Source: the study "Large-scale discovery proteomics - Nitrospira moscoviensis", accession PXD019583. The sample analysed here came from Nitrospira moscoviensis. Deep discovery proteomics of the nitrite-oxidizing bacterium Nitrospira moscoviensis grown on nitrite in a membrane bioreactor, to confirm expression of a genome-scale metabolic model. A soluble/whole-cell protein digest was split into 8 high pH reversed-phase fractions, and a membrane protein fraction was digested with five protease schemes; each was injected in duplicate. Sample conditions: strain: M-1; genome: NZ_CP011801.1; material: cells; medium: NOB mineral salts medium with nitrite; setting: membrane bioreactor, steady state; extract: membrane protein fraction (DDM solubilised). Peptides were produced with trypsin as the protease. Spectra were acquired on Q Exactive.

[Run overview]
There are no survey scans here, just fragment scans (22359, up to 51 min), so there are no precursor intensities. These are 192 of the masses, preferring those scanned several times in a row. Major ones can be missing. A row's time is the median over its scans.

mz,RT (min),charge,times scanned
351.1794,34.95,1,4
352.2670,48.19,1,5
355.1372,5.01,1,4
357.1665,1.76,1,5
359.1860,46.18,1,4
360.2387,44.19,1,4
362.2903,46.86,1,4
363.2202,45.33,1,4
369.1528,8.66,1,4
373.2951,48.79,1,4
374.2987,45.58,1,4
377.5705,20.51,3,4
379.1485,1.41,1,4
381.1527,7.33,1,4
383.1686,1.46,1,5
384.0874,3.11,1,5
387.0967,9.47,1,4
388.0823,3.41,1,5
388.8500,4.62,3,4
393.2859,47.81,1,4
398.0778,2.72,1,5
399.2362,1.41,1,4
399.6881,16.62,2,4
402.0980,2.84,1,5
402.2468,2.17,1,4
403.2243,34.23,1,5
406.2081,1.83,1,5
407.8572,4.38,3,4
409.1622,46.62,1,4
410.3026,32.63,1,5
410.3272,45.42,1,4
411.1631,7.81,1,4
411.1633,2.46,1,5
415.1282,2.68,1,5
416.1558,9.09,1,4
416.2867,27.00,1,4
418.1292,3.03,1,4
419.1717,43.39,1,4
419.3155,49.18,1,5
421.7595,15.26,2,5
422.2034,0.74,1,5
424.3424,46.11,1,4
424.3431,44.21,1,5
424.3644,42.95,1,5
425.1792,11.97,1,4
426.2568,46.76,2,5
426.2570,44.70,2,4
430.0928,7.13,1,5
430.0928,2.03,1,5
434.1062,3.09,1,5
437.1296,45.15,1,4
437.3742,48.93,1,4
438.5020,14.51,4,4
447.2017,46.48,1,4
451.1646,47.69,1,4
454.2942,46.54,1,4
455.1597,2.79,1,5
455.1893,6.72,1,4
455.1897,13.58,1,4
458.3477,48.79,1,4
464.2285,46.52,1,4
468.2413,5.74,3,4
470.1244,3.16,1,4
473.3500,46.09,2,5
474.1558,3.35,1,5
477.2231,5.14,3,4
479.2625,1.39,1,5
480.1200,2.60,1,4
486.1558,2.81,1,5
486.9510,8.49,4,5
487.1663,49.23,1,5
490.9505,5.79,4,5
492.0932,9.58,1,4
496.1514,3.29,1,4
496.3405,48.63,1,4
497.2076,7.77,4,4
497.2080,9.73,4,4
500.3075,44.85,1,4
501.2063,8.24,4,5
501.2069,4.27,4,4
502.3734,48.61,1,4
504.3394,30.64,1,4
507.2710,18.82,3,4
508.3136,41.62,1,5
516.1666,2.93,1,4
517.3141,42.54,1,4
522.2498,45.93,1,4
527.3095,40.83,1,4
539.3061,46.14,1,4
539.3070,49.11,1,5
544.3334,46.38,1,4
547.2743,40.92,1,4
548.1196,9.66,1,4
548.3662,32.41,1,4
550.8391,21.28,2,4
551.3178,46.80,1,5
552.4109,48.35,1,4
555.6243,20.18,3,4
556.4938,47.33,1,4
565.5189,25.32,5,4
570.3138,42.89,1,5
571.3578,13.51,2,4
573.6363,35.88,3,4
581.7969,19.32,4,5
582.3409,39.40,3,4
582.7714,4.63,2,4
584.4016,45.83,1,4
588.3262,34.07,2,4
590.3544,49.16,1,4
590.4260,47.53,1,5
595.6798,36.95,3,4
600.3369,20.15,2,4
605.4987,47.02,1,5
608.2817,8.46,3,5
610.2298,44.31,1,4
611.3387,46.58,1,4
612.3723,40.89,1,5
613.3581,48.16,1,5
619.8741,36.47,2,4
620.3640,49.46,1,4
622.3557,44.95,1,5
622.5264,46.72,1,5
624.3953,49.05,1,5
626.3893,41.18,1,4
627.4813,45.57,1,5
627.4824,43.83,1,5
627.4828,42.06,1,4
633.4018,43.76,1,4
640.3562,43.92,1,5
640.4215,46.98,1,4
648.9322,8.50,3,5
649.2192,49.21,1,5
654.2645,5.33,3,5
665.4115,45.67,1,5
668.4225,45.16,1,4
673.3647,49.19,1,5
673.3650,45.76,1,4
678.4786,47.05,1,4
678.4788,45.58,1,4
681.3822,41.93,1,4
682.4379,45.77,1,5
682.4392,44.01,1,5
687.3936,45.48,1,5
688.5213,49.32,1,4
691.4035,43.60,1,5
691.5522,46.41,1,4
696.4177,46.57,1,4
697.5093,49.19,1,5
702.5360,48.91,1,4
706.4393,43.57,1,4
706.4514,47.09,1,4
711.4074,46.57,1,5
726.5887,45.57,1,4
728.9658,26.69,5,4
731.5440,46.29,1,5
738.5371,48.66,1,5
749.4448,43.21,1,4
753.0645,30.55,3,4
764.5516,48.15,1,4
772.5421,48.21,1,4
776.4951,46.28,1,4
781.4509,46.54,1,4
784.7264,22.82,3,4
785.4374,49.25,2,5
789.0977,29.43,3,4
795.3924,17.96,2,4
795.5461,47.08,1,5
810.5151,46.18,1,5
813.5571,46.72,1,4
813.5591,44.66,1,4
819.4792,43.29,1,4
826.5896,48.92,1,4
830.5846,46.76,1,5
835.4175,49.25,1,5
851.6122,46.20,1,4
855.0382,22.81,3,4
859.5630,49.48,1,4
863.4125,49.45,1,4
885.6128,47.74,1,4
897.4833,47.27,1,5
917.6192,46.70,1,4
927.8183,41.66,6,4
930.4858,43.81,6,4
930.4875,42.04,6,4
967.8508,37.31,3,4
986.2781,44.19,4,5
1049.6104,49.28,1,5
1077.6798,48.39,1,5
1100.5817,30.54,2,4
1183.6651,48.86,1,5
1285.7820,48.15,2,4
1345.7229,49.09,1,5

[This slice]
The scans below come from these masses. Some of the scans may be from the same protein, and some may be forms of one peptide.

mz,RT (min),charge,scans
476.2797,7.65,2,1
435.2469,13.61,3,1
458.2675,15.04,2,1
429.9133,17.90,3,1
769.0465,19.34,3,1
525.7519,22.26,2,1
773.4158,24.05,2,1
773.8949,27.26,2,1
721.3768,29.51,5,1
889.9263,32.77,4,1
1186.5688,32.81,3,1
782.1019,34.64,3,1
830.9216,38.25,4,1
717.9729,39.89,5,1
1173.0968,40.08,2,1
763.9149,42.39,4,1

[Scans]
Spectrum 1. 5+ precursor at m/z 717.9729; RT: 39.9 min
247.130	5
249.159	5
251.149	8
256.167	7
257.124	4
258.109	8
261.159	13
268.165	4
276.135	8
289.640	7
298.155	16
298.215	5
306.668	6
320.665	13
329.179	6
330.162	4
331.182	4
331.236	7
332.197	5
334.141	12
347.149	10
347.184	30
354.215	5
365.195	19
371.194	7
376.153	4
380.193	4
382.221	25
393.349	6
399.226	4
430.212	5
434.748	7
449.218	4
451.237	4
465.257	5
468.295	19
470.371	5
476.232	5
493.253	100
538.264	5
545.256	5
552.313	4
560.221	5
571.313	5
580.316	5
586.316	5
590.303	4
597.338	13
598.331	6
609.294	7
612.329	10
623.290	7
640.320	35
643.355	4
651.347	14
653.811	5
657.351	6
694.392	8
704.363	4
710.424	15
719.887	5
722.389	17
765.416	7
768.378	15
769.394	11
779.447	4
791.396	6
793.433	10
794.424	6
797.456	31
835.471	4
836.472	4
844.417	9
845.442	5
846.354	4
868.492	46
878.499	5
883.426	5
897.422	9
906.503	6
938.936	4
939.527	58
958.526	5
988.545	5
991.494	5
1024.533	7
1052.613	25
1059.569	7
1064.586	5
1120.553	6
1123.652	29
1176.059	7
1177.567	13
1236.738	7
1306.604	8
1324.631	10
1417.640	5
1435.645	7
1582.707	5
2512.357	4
Interpretation: HVQQFQEEGYLRWDSLGEFLALAASLEHLAK
Assignment confidence: 99%
Source protein: Isocitrate dehydrogenase [NADP] (idh, A0A0K2G8E9)
Interpreted peaks: 493.253 (b4), 939.527 (y9), 868.492 (y8), 640.320 (b5), 797.456 (y7), 347.184 (b3-H2O), 1123.652 (y11), 1052.613 (y10), 468.295 (y4), 365.195 (b3), 768.378 (b6), 710.424 (y6), 261.159 (internal-FL), 320.665 (b5²⁺), 597.338 (y5), 334.141 (internal-GEF), 612.329 (a5), 897.422 (b7), 276.135 (internal-QF), 251.149 (internal-HL), 258.109 (internal-QE), 256.167 (internal-ALA), 434.748 (y8²⁺), 1236.738 (y12), 331.236 (y3), 623.290 (b5-NH3), 580.316 (y5-NH3), 247.130 (b4²⁺), 465.257 (a4), 332.197 (internal-FLA), 298.215 (internal-LAL), 476.232 (b4-NH3), 779.447 (y7-H2O), 449.218 (b7²⁺), 380.193 (internal-LEH), 399.226 (y7²⁺), 257.124 (internal-QQ)

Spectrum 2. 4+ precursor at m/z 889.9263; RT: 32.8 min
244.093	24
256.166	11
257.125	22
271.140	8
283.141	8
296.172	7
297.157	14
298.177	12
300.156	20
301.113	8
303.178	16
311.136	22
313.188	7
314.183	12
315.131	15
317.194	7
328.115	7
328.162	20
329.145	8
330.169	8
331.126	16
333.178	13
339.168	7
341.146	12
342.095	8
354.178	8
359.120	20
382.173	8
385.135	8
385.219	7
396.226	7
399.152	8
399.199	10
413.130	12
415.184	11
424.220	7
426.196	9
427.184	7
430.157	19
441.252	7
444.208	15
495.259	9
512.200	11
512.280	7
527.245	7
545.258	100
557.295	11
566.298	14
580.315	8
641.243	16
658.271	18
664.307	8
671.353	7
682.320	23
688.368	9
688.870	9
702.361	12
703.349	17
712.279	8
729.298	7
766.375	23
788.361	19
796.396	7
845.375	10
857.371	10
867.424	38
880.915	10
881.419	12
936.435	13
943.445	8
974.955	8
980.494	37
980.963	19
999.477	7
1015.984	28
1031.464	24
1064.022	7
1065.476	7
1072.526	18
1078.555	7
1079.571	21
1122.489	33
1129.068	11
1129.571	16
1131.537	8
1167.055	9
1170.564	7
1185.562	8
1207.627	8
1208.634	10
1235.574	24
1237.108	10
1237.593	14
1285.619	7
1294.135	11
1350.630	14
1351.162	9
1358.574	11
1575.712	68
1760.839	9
Interpretation: DLADNEAQINSELLAAQGKPQDIGGYYHPDDAK
Assignment confidence: 99%
Source protein: Isocitrate dehydrogenase [NADP] (idh, A0A0K2G8E9)
Interpreted peaks: 545.258 (y5), 1575.712 (y14), 1122.489 (y10), 1015.984 (y19²⁺), 1235.574 (y11), 682.320 (y6), 257.125 (internal-AQG), 311.136 (internal-EAQ-H2O), 300.156 (b3), 359.120 (internal-DNE), 328.162 (internal-AAQG), 788.361 (y14²⁺), 430.157 (internal-ADNE), 1072.526 (y20²⁺), 658.271 (b6), 1129.571 (y21²⁺ 13C), 641.243 (b6-NH3), 331.126 (internal-NSE), 315.131 (internal-NEA), 444.208 (internal-INSE), 936.435 (y17-NH3²⁺), 333.178 (y3), 881.419 (y16²⁺ 13C), 314.183 (internal-QGK), 341.146 (internal-PQD), 256.166 (internal-LAA), 415.184 (b4), 512.200 (b5-NH3), 1294.135 (y24²⁺), 1129.068 (y21²⁺), 1237.108 (y23²⁺), 880.915 (y16²⁺), 845.375 (y7), 857.371 (b8), 1760.839 (y16), 664.307 (y6-H2O), 301.113 (internal-ADN), 330.169 (internal-SEL), 329.145 (internal-EAQ), 271.140 (internal-AAQ), 712.279 (b7-NH3), 399.152 (internal-PDDA), 1065.476 (y9), 527.245 (y5-H2O), 328.115 (internal-PDD), 1064.022 (y20-NH3²⁺), 385.219 (internal-AQGK), 1285.619 (y24-NH3²⁺), 313.188 (internal-AQI)

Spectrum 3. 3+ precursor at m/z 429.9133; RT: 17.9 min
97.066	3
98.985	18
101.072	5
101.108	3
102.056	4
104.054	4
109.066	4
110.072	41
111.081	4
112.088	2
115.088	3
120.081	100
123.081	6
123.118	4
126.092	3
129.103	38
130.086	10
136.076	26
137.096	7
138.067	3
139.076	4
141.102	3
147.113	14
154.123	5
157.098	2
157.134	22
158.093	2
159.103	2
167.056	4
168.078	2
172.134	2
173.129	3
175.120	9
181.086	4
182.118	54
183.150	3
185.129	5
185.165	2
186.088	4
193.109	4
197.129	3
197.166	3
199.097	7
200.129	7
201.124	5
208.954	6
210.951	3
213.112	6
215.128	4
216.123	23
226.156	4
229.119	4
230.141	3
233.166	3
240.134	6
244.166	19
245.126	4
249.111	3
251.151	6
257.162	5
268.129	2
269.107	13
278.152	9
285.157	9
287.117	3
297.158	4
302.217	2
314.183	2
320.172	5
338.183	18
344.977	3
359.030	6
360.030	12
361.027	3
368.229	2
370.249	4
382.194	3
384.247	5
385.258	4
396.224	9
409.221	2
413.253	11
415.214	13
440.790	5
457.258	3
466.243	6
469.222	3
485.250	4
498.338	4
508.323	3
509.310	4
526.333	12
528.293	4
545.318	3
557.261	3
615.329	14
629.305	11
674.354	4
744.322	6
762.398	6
Interpretation: KQGVLFSLHMK
Assignment confidence: 99%
Source protein: Isocitrate dehydrogenase [NADP] (idh, A0A0K2G8E9)
Interpreted peaks: 120.081 (immonium F), 110.072 (immonium H), 129.103 (y1-H2O), 338.183 (internal-SLH), 615.329 (y5), 147.113 (y1), 415.214 (y3), 526.333 (b5), 413.253 (b4), 130.086 (y1-NH3), 278.152 (y2), 285.157 (internal-QGV), 396.224 (b4-NH3), 762.398 (y6), 240.134 (b2-NH3), 101.072 (immonium Q), 257.162 (b2), 320.172 (internal-SLH-H2O), 528.293 (y4), 498.338 (a5), 104.054 (immonium M), 485.250 (internal-FSLH), 385.258 (a4), 509.310 (b5-NH3), 297.158 (b3-NH3), 508.323 (b5-H2O), 101.108 (a1), 382.194 (internal-LHM), 469.222 (internal-SLHM), 314.183 (b3)

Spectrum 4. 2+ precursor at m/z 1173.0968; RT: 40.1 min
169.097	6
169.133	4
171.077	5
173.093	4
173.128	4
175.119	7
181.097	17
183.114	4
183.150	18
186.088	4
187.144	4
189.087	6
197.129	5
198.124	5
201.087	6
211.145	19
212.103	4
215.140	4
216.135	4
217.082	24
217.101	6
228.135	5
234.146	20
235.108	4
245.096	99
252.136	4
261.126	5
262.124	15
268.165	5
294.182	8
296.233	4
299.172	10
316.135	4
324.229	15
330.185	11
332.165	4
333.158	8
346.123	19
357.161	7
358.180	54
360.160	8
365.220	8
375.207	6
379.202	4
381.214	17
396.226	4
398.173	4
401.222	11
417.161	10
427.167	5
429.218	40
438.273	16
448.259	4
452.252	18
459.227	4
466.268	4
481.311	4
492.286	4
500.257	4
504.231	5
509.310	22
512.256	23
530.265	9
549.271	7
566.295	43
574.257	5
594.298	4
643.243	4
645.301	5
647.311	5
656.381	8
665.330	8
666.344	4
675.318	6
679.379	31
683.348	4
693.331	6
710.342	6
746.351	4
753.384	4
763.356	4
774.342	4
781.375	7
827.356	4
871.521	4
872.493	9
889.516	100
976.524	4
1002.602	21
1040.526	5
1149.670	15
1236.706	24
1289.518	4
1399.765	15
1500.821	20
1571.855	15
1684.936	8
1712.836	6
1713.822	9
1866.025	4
Interpretation: TDEAPM(ox)LATYSFLPIINAFSK
Assignment confidence: 99%
Source protein: Isocitrate dehydrogenase [NADP] (idh, A0A0K2G8E9)
Interpreted peaks: 889.516 (y8), 358.180 (internal-PM(ox)L), 566.295 (y5), 429.218 (internal-APM(ox)L), 679.379 (y6), 1236.706 (y11), 217.082 (b2), 509.310 (internal-PIINA), 1002.602 (y9), 234.146 (y2), 1500.821 (y13), 346.123 (b3), 452.252 (y4), 381.214 (y3), 438.273 (internal-PIIN), 324.229 (internal-LPI), 1399.765 (y12), 1149.670 (y10), 1571.855 (y14), 299.172 (internal-INA), 417.161 (b4), 530.265 (internal-PM(ox)LAT), 872.493 (y8-NH3), 1684.936 (y15), 333.158 (internal-NAF), 656.381 (internal-PIINAF), 781.375 (b8-CH4SO), 549.271 (y5-NH3), 189.087 (a2), 710.342 (b7-CH4SO), 693.331 (internal-PM(ox)LATY), 316.135 (internal-APM(ox)), 827.356 (b8-H2O), 398.173 (internal-YSF), 332.165 (internal-M(ox)LA), 774.342 (b7), 643.243 (b6-H2O), 216.135 (y2-H2O)

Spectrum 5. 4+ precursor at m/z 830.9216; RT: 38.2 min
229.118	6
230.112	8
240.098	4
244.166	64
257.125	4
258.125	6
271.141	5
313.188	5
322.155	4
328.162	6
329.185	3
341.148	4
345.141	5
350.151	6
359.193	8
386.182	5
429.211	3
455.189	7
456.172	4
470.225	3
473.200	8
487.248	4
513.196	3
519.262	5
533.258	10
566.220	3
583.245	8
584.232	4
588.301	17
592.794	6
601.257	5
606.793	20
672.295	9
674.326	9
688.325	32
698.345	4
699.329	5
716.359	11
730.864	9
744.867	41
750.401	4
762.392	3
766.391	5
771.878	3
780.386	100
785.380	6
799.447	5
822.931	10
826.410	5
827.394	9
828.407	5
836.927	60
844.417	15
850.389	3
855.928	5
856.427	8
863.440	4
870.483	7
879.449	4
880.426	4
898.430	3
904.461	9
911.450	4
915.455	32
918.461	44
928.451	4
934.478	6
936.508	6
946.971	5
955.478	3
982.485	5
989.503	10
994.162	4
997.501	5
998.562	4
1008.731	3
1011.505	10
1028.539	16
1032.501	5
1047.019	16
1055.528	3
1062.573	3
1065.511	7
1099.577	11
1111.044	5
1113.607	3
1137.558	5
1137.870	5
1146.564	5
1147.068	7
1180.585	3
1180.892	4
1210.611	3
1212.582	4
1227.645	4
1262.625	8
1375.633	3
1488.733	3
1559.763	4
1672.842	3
Interpretation: VGEIDNRGSHFYLALYWAQALAQQTQDPK selected as M+1
Assignment confidence: 99%
Source protein: Isocitrate dehydrogenase [NADP] (idh, A0A0K2G8E9)
Interpreted peaks: 780.386 (b14²⁺), 244.166 (y2), 836.927 (b15²⁺), 918.461 (b16²⁺), 744.867 (b13²⁺), 915.455 (y8), 688.325 (b12²⁺), 606.793 (b11²⁺), 588.301 (y5), 1028.539 (y9), 1047.019 (b18²⁺), 844.417 (y7), 1099.577 (y10), 716.359 (y6), 533.258 (b10²⁺), 1011.505 (b17²⁺), 827.394 (y7-NH3), 230.112 (internal-QT), 359.193 (y3), 473.200 (internal-QTQD), 1147.068 (b20²⁺ 13C), 1065.511 (b10), 229.118 (internal-ID), 258.125 (internal-WA), 350.151 (internal-YW), 328.162 (internal-AQQ), 828.407 (b15-NH3²⁺), 826.410 (precursor-NH3⁴⁺), 313.188 (internal-QAL), 1111.044 (b19²⁺), 271.141 (internal-AQA), 1137.558 (b20-H2O²⁺), 386.182 (internal-DNR), 699.329 (y6-NH3), 1146.564 (b20²⁺), 345.141 (internal-TQD), 766.391 (b7-H2O), 1227.645 (y11), 487.248 (y4), 1212.582 (b11), 257.125 (internal-QQ), 928.451 (b9), 698.345 (b18³⁺), 341.148 (internal-QDP), 1559.763 (b14), 322.155 (internal-YW-CO), 898.430 (y8-NH3), 429.211 (internal-AQQT), 771.878 (b14-NH3²⁺), 1488.733 (b13), 1672.842 (b15), 1210.611 (y11-NH3), 470.225 (y4-NH3), 1375.633 (b12)

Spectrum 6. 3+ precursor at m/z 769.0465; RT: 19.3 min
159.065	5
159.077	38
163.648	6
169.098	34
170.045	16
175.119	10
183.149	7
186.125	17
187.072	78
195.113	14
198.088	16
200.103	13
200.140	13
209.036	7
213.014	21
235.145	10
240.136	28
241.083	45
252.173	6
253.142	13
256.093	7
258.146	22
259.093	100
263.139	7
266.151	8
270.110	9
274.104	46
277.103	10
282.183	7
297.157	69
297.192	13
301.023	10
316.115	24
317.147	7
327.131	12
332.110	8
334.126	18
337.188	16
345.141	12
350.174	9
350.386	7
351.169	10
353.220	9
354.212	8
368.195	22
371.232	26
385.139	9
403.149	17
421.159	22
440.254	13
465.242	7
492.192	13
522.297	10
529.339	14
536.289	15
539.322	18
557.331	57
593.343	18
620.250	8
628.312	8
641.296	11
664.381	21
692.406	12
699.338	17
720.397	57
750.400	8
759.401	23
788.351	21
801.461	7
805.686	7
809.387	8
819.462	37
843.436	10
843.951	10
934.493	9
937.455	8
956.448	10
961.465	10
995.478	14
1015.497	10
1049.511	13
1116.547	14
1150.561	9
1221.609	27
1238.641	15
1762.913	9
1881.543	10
Interpretation: KELSVYVDDTAKPAPAQASGEE
Assignment confidence: 99%
Source protein: DNA-directed RNA polymerase subunit omega (rpoZ, A0A0K2GC18)
Interpreted peaks: 259.093 (y2-H2O), 187.072 (internal-GE), 297.157 (internal-PAQ), 557.331 (b5), 720.397 (b6), 274.104 (internal-SGE), 159.077 (internal-AS), 819.462 (b7), 169.098 (internal-PA), 240.136 (b2-H2O), 1221.609 (b11), 371.232 (b3), 316.115 (y3-H2O), 759.401 (b14²⁺), 258.146 (b2), 368.195 (internal-APAQ), 421.159 (y4), 788.351 (y8), 539.322 (b5-H2O), 334.126 (y3), 403.149 (y4-H2O), 337.188 (internal-PAPA), 536.289 (internal-PAPAQA), 529.339 (a5), 297.192 (internal-AKP), 200.103 (internal-AQ), 440.254 (b4-H2O), 1049.511 (b9), 492.192 (y5), 200.140 (internal-AK), 345.141 (internal-ASGE), 692.406 (a6), 277.103 (y2), 235.145 (internal-VY-CO), 956.448 (y10), 843.436 (b16²⁺), 1015.497 (y20-H2O²⁺), 353.220 (b3-H2O), 934.493 (b8), 350.174 (internal-SVY), 1150.561 (b10), 620.250 (y6), 266.151 (internal-PAP), 332.110 (internal-DDT), 750.400 (b14-H2O²⁺), 801.461 (b7-H2O), 256.093 (internal-SGE-H2O), 263.139 (internal-VY)

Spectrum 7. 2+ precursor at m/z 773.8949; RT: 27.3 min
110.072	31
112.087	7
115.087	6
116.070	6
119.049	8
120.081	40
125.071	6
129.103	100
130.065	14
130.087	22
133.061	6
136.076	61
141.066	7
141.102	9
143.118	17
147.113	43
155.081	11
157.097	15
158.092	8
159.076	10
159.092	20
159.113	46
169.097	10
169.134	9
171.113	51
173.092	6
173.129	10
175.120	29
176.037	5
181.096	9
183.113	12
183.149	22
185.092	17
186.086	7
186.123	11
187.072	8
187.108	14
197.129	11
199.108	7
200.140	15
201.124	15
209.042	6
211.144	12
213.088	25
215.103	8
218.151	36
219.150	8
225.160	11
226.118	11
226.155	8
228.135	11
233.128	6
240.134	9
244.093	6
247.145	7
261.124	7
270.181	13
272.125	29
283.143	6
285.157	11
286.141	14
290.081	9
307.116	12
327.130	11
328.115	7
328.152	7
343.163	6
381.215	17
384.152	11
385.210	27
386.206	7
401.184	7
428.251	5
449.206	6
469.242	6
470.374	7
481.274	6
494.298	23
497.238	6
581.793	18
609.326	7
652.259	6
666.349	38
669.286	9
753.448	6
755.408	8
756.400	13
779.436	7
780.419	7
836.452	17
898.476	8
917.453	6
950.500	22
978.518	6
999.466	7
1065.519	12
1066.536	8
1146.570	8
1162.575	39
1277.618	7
Interpretation: LGVDPDNGIGDLYAK
Assignment confidence: 99%
Source protein: Isocitrate dehydrogenase [NADP] (idh, A0A0K2G8E9)
Interpreted peaks: 129.103 (y1-H2O), 136.076 (immonium Y), 171.113 (b2), 147.113 (y1), 1162.575 (y11), 666.349 (y6), 218.151 (y2), 272.125 (internal-GVD), 385.210 (b4), 494.298 (y4), 130.087 (y1-NH3), 950.500 (y9), 581.793 (y11²⁺), 836.452 (y8), 381.215 (y3), 143.118 (a2), 200.140 (y2-H2O), 201.124 (y2-NH3), 286.141 (internal-IGD), 270.181 (b3), 1065.519 (y10), 327.130 (internal-PDN), 384.152 (internal-PDNG), 285.157 (internal-NGI), 228.135 (internal-GIG), 1277.618 (y12), 779.436 (y7), 328.115 (internal-DPD), 609.326 (y5), 343.163 (internal-GIGD), 497.238 (internal-PDNGI), 449.206 (internal-GDLY)

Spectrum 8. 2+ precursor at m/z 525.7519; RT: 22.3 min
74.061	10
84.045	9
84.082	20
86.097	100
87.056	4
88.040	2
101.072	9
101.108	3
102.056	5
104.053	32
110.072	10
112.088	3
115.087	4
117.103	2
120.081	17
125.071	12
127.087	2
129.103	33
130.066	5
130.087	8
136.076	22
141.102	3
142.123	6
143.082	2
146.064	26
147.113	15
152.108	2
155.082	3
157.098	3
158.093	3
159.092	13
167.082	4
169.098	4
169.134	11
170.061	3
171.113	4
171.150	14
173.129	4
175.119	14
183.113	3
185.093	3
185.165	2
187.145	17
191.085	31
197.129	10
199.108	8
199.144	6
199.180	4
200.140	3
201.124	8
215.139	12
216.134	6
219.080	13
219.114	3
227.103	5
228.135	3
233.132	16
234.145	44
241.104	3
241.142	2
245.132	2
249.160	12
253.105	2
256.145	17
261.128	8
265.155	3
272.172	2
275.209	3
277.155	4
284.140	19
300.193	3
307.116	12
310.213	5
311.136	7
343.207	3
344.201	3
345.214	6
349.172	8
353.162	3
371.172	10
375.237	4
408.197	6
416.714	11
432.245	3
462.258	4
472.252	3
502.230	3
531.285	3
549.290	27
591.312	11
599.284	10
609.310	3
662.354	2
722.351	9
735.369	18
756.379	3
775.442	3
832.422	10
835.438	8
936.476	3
Interpretation: MSPWSLDSK
Assignment confidence: 99%
Source protein: Isocitrate dehydrogenase [NADP] (idh, A0A0K2G8E9)
Interpreted peaks: 86.097 (immonium L/I), 234.145 (y2), 129.103 (y1-H2O), 104.053 (immonium M), 191.085 (a2), 549.290 (y5), 84.082 (immonium K-NH3), 735.369 (y6), 147.113 (y1), 219.080 (b2), 159.092 (immonium W), 416.714 (y7²⁺), 832.422 (y7), 599.284 (internal-PWSLD), 371.172 (internal-SPW), 349.172 (y3), 130.087 (y1-NH3), 216.134 (y2-H2O), 408.197 (y7-NH3²⁺), 462.258 (y4), 101.108 (immonium K), 502.230 (internal-WSLD), 353.162 (internal-SPW-H2O), 88.040 (immonium D)
Further peaks fit a co-eluting peptide: VVTPEYMFHEAPR, charge 3, m/z 525.93; its peaks: 175.119 (y1), 199.144 (b2), 272.172 (y2), 300.193 (b3), 343.207 (y3), 472.252 (y4), 609.310 (y5), 756.379 (y6)

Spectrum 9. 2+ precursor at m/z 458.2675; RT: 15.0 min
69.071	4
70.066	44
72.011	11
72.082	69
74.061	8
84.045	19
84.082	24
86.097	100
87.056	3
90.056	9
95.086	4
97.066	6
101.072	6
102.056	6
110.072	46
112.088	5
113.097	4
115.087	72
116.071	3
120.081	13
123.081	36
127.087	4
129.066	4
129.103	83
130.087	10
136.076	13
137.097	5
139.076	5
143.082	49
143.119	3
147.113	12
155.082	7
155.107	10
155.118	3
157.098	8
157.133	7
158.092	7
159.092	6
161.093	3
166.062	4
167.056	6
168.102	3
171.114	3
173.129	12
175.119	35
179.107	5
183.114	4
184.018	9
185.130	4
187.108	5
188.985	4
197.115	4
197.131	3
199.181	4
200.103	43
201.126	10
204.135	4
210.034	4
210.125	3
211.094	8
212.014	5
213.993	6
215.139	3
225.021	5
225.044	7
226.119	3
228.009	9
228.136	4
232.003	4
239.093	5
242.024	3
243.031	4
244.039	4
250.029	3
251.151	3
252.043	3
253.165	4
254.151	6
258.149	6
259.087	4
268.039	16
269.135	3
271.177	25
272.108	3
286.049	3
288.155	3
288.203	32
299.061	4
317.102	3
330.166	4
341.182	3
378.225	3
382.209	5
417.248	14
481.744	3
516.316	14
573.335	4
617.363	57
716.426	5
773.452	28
Interpretation: AAGVTVELR
Assignment confidence: 99%
Source protein: Isocitrate dehydrogenase [NADP] (idh, A0A0K2G8E9)
Interpreted peaks: 86.097 (immonium L/I), 129.103 (internal-GV-CO), 115.087 (a2), 72.082 (immonium V), 617.363 (y5), 143.082 (b2), 200.103 (b3), 175.119 (y1), 288.203 (y2), 773.452 (y7), 271.177 (y2-NH3), 84.045 (immonium E-H2O), 516.316 (y4), 417.248 (y3), 173.129 (internal-VT-CO), 201.126 (internal-VT), 74.061 (immonium T), 157.098 (internal-GV), 158.092 (y1-NH3), 101.072 (internal-AG-CO), 102.056 (immonium E), 112.088 (immonium R-NH3), 382.209 (b5-H2O), 716.426 (y6), 330.166 (internal-TVE), 183.114 (internal-VT-H2O), 129.066 (internal-AG), 228.136 (internal-AGV), 378.225 (y7-H2O²⁺)

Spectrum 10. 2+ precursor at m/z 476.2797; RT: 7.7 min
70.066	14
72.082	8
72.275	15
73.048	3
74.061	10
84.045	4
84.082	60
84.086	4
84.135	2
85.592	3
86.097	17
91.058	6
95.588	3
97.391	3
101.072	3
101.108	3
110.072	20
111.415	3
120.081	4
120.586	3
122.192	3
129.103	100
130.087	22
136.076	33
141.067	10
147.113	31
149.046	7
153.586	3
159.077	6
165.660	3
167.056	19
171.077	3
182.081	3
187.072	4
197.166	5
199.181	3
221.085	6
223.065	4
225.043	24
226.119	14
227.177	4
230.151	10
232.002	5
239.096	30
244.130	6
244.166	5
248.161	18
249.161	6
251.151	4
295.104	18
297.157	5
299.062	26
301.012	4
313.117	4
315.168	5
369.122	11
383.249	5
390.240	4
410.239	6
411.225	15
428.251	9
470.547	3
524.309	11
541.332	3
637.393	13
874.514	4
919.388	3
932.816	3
Interpretation: ADKIIYTK
Assignment confidence: 99%
Source protein: Isocitrate dehydrogenase [NADP] (idh, A0A0K2G8E9)
Interpreted peaks: 129.103 (y1-H2O), 84.082 (immonium K-NH3), 136.076 (immonium Y), 147.113 (y1), 130.087 (y1-NH3), 248.161 (y2), 86.097 (immonium L/I), 411.225 (y3), 637.393 (y5), 524.309 (y4), 230.151 (y2-H2O), 74.061 (immonium T), 428.251 (b4), 159.077 (a2), 410.239 (b4-H2O), 297.157 (b3-H2O), 315.168 (b3), 383.249 (y6²⁺), 187.072 (b2), 390.240 (internal-IIY), 541.332 (b5), 101.108 (immonium K)

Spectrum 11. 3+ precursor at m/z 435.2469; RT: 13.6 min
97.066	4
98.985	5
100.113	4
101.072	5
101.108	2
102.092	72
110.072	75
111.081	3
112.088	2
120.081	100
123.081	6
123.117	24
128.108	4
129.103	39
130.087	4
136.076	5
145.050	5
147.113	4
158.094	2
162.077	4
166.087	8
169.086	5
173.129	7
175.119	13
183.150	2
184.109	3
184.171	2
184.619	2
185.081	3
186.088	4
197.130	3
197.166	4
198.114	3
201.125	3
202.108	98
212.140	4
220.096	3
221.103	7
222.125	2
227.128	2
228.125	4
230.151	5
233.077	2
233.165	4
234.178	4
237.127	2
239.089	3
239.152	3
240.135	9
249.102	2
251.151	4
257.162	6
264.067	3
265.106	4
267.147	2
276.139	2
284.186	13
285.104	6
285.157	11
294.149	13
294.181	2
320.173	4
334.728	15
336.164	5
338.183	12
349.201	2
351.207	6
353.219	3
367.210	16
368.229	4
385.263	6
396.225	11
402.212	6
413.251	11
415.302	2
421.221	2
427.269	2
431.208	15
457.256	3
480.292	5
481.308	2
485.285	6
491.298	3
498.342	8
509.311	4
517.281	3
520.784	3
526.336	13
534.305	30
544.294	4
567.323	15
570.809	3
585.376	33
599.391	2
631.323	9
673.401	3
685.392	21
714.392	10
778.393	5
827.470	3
Relative to scan 3, the neutral mass is about 16.00 Da heavier. The peaks in common include that scan's b2, b4, b5 and y1. Moved by the same mass: that scan's y2 to 294.149, y3 to 431.208, y4 to 544.294, y5 to 631.323, y6 to 778.393.
Interpretation: KQGVLFSLHM(ox)K
Assignment confidence: 99%
Source protein: Isocitrate dehydrogenase [NADP] (idh, A0A0K2G8E9)
Interpreted peaks: 120.081 (immonium F), 110.072 (immonium H), 129.103 (y1-H2O), 367.210 (y3-CH4SO), 567.323 (y5-CH4SO), 431.208 (y3), 294.149 (y2), 526.336 (b5), 338.183 (internal-SLH), 413.251 (b4), 396.225 (b4-NH3), 285.157 (internal-QGV), 714.392 (y6-CH4SO), 631.323 (y5), 240.135 (b2-NH3), 498.342 (a5), 257.162 (b2), 230.151 (y2-CH4SO), 101.072 (immonium Q), 778.393 (y6), 480.292 (y4-CH4SO), 130.087 (y1-NH3), 509.311 (b5-NH3), 147.113 (y1), 320.173 (internal-SLH-H2O), 544.294 (y4), 239.152 (b2-H2O), 673.401 (b6), 276.139 (y2-H2O), 101.108 (a1)

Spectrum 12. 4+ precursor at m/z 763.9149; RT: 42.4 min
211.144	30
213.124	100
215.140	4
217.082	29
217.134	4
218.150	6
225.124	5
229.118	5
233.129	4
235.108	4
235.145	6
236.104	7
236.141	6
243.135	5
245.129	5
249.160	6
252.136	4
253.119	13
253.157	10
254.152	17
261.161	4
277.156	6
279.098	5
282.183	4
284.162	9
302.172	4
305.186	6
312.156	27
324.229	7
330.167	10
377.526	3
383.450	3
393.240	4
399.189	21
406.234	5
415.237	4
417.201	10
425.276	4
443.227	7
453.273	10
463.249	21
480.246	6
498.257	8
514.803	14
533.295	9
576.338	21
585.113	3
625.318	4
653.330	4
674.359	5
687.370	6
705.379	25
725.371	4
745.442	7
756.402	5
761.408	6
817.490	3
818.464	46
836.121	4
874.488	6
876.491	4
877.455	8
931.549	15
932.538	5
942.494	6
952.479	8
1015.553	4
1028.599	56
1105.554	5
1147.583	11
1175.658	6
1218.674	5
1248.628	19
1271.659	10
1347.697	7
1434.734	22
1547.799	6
Interpretation: DTISVTGNVLRDYLTDLFPILEIGTSAK selected as M+1
Assignment confidence: 99%
Source protein: Isocitrate dehydrogenase [NADP] (idh, A0A0K2G8E9)
Interpreted peaks: 1028.599 (y10), 818.464 (y8), 211.144 (internal-PI), 217.082 (b2), 312.156 (b3-H2O), 705.379 (y7), 1434.734 (b13), 399.189 (b4-H2O), 463.249 (y5), 576.338 (y6), 931.549 (y9), 514.803 (y10²⁺), 330.167 (b3), 417.201 (b4), 453.273 (internal-PILE), 1271.659 (b12), 498.257 (b5-H2O), 324.229 (internal-PIL), 1175.658 (y11), 687.370 (y7-H2O), 305.186 (y3), 277.156 (internal-YL), 249.160 (internal-YL-CO), 1547.799 (b14), 218.150 (y2), 245.129 (internal-FP), 243.135 (internal-LE), 225.124 (internal-LE-H2O), 279.098 (internal-DY), 229.118 (internal-DL), 406.234 (y4), 261.161 (internal-LF), 215.140 (internal-TI), 302.172 (a3), 217.134 (internal-FP-CO)

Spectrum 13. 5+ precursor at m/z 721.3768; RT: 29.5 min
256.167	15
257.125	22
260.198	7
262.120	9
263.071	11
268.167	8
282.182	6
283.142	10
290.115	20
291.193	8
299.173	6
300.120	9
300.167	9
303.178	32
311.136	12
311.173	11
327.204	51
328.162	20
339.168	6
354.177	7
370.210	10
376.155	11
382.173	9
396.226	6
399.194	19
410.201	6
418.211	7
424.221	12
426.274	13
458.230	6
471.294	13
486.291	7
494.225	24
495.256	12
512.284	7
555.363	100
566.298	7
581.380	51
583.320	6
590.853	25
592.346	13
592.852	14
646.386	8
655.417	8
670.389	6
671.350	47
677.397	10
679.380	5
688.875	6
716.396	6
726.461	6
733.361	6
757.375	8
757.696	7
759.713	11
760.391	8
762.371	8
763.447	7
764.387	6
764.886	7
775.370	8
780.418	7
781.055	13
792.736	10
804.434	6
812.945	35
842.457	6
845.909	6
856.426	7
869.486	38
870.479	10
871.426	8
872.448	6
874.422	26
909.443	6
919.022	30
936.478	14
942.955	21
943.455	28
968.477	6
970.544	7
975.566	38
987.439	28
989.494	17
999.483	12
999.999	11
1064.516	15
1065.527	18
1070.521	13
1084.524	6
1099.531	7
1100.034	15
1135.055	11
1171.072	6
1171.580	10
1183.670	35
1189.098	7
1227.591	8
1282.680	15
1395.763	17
Interpretation: RPPMAM(ox)VNSDKGITNLHVPSDVIIDASM(ox)PPVIR
Assignment confidence: 20%
Not ruled out: RPPM(ox)AM(ox)VNSDKGITNLHVPSDVIIDASMPPVIR [20%]; RPPM(ox)AMVNSDKGITNLHVPSDVIIDASM(ox)PPVIR [10%]; none of these [50%]
The fragments leave the site open.
Source protein: Isocitrate dehydrogenase [NADP] (idh, A0A0K2G8E9), if the peptide is right
Interpreted peaks (first sequence): 581.380 (y5), 936.478 (b9-CH4SO), 759.713 (b21³⁺), 792.736 (b22³⁺), 291.193 (y5²⁺), 804.434 (y15-H2O²⁺)

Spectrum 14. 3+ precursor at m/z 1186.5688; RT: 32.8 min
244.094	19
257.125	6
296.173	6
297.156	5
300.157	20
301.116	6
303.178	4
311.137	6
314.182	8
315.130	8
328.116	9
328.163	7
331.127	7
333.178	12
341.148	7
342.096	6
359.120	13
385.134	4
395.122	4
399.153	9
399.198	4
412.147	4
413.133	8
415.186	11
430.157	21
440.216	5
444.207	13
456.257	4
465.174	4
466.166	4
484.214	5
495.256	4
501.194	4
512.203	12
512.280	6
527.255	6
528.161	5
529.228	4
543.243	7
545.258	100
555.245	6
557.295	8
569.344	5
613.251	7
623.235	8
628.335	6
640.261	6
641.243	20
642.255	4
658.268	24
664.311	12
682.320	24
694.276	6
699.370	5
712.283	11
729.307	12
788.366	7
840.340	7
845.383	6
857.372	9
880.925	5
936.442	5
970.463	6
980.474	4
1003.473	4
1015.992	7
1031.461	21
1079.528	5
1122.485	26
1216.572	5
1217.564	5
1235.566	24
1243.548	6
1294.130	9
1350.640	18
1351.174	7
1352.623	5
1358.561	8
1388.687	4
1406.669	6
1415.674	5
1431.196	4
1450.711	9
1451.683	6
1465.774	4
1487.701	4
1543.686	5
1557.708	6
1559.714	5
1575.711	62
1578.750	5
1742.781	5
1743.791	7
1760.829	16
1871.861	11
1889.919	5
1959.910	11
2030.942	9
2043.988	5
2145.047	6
Interpretation: DLADNEAQINSELLAAQGKPQDIGGYYHPDDAK selected as M+1
Assignment confidence: 70%
Not ruled out: DLADNEAQIN(deam)SELLAAQGKPQDIGGYYHPDDAK [25%]
Either deamidation, or the instrument picked a heavier isotope.
Source protein: Isocitrate dehydrogenase [NADP] (idh, A0A0K2G8E9)
Interpreted peaks (first sequence): 545.258 (y5), 1575.711 (y14), 1122.485 (y10), 1235.566 (y11), 658.268 (b6), 682.320 (y6), 430.157 (internal-ADNE), 300.157 (b3), 641.243 (b6-NH3), 244.094 (internal-NE), 1350.640 (y25²⁺), 1760.829 (y16), 444.207 (internal-INSE), 359.120 (internal-DNE), 333.178 (y3), 729.307 (b7), 512.203 (b5-NH3), 664.311 (y6-H2O), 415.186 (b4), 1871.861 (y17-NH3), 1959.910 (y18), 712.283 (b7-NH3), 1294.130 (y24²⁺), 857.372 (b8), 2030.942 (y19), 399.153 (internal-PDDA), 328.116 (internal-PDD), 314.182 (internal-QGK), 315.130 (internal-NEA), 1015.992 (y19²⁺), 341.148 (internal-PQD), 840.340 (b8-NH3), 328.163 (internal-AAQG), 331.127 (internal-NSE), 1743.791 (y16-NH3), 788.366 (y14²⁺), 527.255 (y5-H2O), 301.116 (internal-ADN), 845.383 (y7), 1557.708 (y14-H2O), 257.125 (internal-AQG), 640.261 (b6-H2O), 970.463 (b9), 880.925 (y16²⁺), 1217.564 (y11-H2O), 1742.781 (y16-H2O), 936.442 (y17-NH3²⁺), 980.474 (y18²⁺), 529.228 (b5), 465.174 (internal-HPDD)

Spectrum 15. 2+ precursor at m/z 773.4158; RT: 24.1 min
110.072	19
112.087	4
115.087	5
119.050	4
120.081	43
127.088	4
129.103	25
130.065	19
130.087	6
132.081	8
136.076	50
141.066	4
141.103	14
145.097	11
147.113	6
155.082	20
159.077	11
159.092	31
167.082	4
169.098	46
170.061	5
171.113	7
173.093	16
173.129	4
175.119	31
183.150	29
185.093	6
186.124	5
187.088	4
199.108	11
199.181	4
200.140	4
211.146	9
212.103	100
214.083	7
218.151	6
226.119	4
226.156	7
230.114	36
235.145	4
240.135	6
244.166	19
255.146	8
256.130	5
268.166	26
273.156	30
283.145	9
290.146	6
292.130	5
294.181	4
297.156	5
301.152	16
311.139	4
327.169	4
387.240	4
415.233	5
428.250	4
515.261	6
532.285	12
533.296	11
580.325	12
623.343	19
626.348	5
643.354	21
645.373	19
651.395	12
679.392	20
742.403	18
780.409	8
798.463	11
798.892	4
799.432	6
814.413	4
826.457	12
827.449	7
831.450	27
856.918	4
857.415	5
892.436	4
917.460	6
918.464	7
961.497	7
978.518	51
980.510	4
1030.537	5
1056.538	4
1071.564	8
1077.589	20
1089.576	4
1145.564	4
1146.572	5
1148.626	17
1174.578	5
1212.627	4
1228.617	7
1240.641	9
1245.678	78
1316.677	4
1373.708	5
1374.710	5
Interpretation: ATGAPAVFWLNKDR
Assignment confidence: 99%
Source protein: Isocitrate dehydrogenase [NADP] (idh, A0A0K2G8E9)
Interpreted peaks: 212.103 (b3-H2O), 1245.678 (y10), 978.518 (y7), 169.098 (internal-AP), 120.081 (immonium F), 230.114 (b3), 159.092 (immonium W), 175.119 (y1), 273.156 (a4), 831.450 (y6), 268.166 (internal-PAV), 1077.589 (y8), 155.082 (b2-H2O), 623.343 (y10²⁺), 645.373 (y5), 1148.626 (y9), 301.152 (b4), 173.093 (b2), 141.103 (internal-AP-CO), 532.285 (y4), 145.097 (a2), 159.077 (internal-TG), 283.145 (b4-H2O), 961.497 (y7-NH3), 171.113 (internal-AV), 515.261 (y4-NH3), 290.146 (y2), 240.135 (internal-APA), 415.233 (internal-PAVF), 297.156 (internal-GAPA), 226.119 (internal-GAP), 141.066 (internal-TG-H2O), 112.087 (immonium R-NH3), 327.169 (internal-TGAP)

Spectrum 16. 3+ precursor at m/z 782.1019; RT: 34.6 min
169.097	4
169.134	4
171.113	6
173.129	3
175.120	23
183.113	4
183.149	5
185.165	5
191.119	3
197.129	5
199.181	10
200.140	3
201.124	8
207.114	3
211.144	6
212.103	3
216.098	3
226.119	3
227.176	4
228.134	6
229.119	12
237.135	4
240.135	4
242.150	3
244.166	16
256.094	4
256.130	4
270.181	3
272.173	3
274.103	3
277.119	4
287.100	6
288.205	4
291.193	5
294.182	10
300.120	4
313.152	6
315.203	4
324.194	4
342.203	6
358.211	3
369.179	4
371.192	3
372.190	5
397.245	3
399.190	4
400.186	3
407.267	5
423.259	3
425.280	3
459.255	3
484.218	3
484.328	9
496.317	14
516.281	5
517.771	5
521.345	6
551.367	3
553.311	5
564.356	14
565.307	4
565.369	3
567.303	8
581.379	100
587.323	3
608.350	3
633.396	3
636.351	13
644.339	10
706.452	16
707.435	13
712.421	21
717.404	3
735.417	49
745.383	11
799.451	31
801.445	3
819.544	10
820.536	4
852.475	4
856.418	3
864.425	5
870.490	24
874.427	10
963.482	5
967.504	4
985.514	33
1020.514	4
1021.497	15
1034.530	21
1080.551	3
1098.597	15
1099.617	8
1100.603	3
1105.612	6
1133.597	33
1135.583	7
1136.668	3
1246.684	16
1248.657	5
Interpretation: GITNLHVPSDVIIDASMPPVIR
Assignment confidence: 90%
Source protein: Isocitrate dehydrogenase [NADP] (idh, A0A0K2G8E9)
Interpreted peaks: 581.379 (y5), 735.417 (b7), 985.514 (y9), 1133.597 (b11), 799.451 (y7), 870.490 (y8), 175.120 (y1), 712.421 (y6), 1034.530 (b10), 1246.684 (b12), 244.166 (a3), 1098.597 (y10), 564.356 (y5-NH3), 636.351 (b6), 229.119 (internal-ID), 294.182 (internal-PPV), 199.181 (internal-II-CO), 484.328 (y4), 567.303 (b11²⁺), 201.124 (internal-ID-CO), 228.134 (internal-NL), 342.203 (internal-IID), 171.113 (b2), 1105.612 (a11), 291.193 (y5²⁺), 197.129 (internal-VP), 407.267 (internal-PPVI), 517.771 (b10²⁺), 169.134 (internal-VP-CO), 300.120 (internal-PSD), 967.504 (y9-H2O), 399.190 (internal-VPSD), 369.179 (b4-NH3), 288.205 (y2), 852.475 (y8-H2O), 227.176 (internal-II), 256.094 (internal-DAS-H2O), 237.135 (internal-HV), 200.140 (internal-NL-CO), 274.103 (internal-DAS), 608.350 (a6), 216.098 (internal-TN), 717.404 (b7-H2O)

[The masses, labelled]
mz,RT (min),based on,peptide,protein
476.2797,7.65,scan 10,ADKIIYTK,idh
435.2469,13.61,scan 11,KQGVLFSLHM(ox)K,idh
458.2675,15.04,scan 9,AAGVTVELR,idh
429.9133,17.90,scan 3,KQGVLFSLHMK,idh
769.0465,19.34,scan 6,KELSVYVDDTAKPAPAQASGEE,rpoZ
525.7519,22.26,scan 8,MSPWSLDSK,idh
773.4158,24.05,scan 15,ATGAPAVFWLNKDR,idh
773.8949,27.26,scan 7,LGVDPDNGIGDLYAK,idh
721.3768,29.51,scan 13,RPPMAM(ox)VNSDKGITNLHVPSDVIIDASM(ox)PPVIR (only a guess),"idh, if the peptide is right"
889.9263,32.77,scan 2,DLADNEAQINSELLAAQGKPQDIGGYYHPDDAK,idh
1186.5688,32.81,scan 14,DLADNEAQINSELLAAQGKPQDIGGYYHPDDAK selected as M+1 (uncertain),idh
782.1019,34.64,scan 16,GITNLHVPSDVIIDASMPPVIR,idh
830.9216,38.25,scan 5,VGEIDNRGSHFYLALYWAQALAQQTQDPK selected as M+1,idh
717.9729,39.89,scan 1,HVQQFQEEGYLRWDSLGEFLALAASLEHLAK,idh
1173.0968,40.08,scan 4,TDEAPM(ox)LATYSFLPIINAFSK,idh
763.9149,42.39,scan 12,DTISVTGNVLRDYLTDLFPILEIGTSAK selected as M+1,idh

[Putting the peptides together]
- Scans 1, 2, 3, 4, 5, 7, 8, 9, 10, 11, 12, 14, 15 and 16: 12 peptides of Isocitrate dehydrogenase [NADP] (idh, A0A0K2G8E9). These scans cover residues 4-41, 163-171, 246-256, 290-304, 338-359, 480-493, 538-565, 590-620, 652-680 and 691-723 of its 743 residues. Scan 13 may belong here too.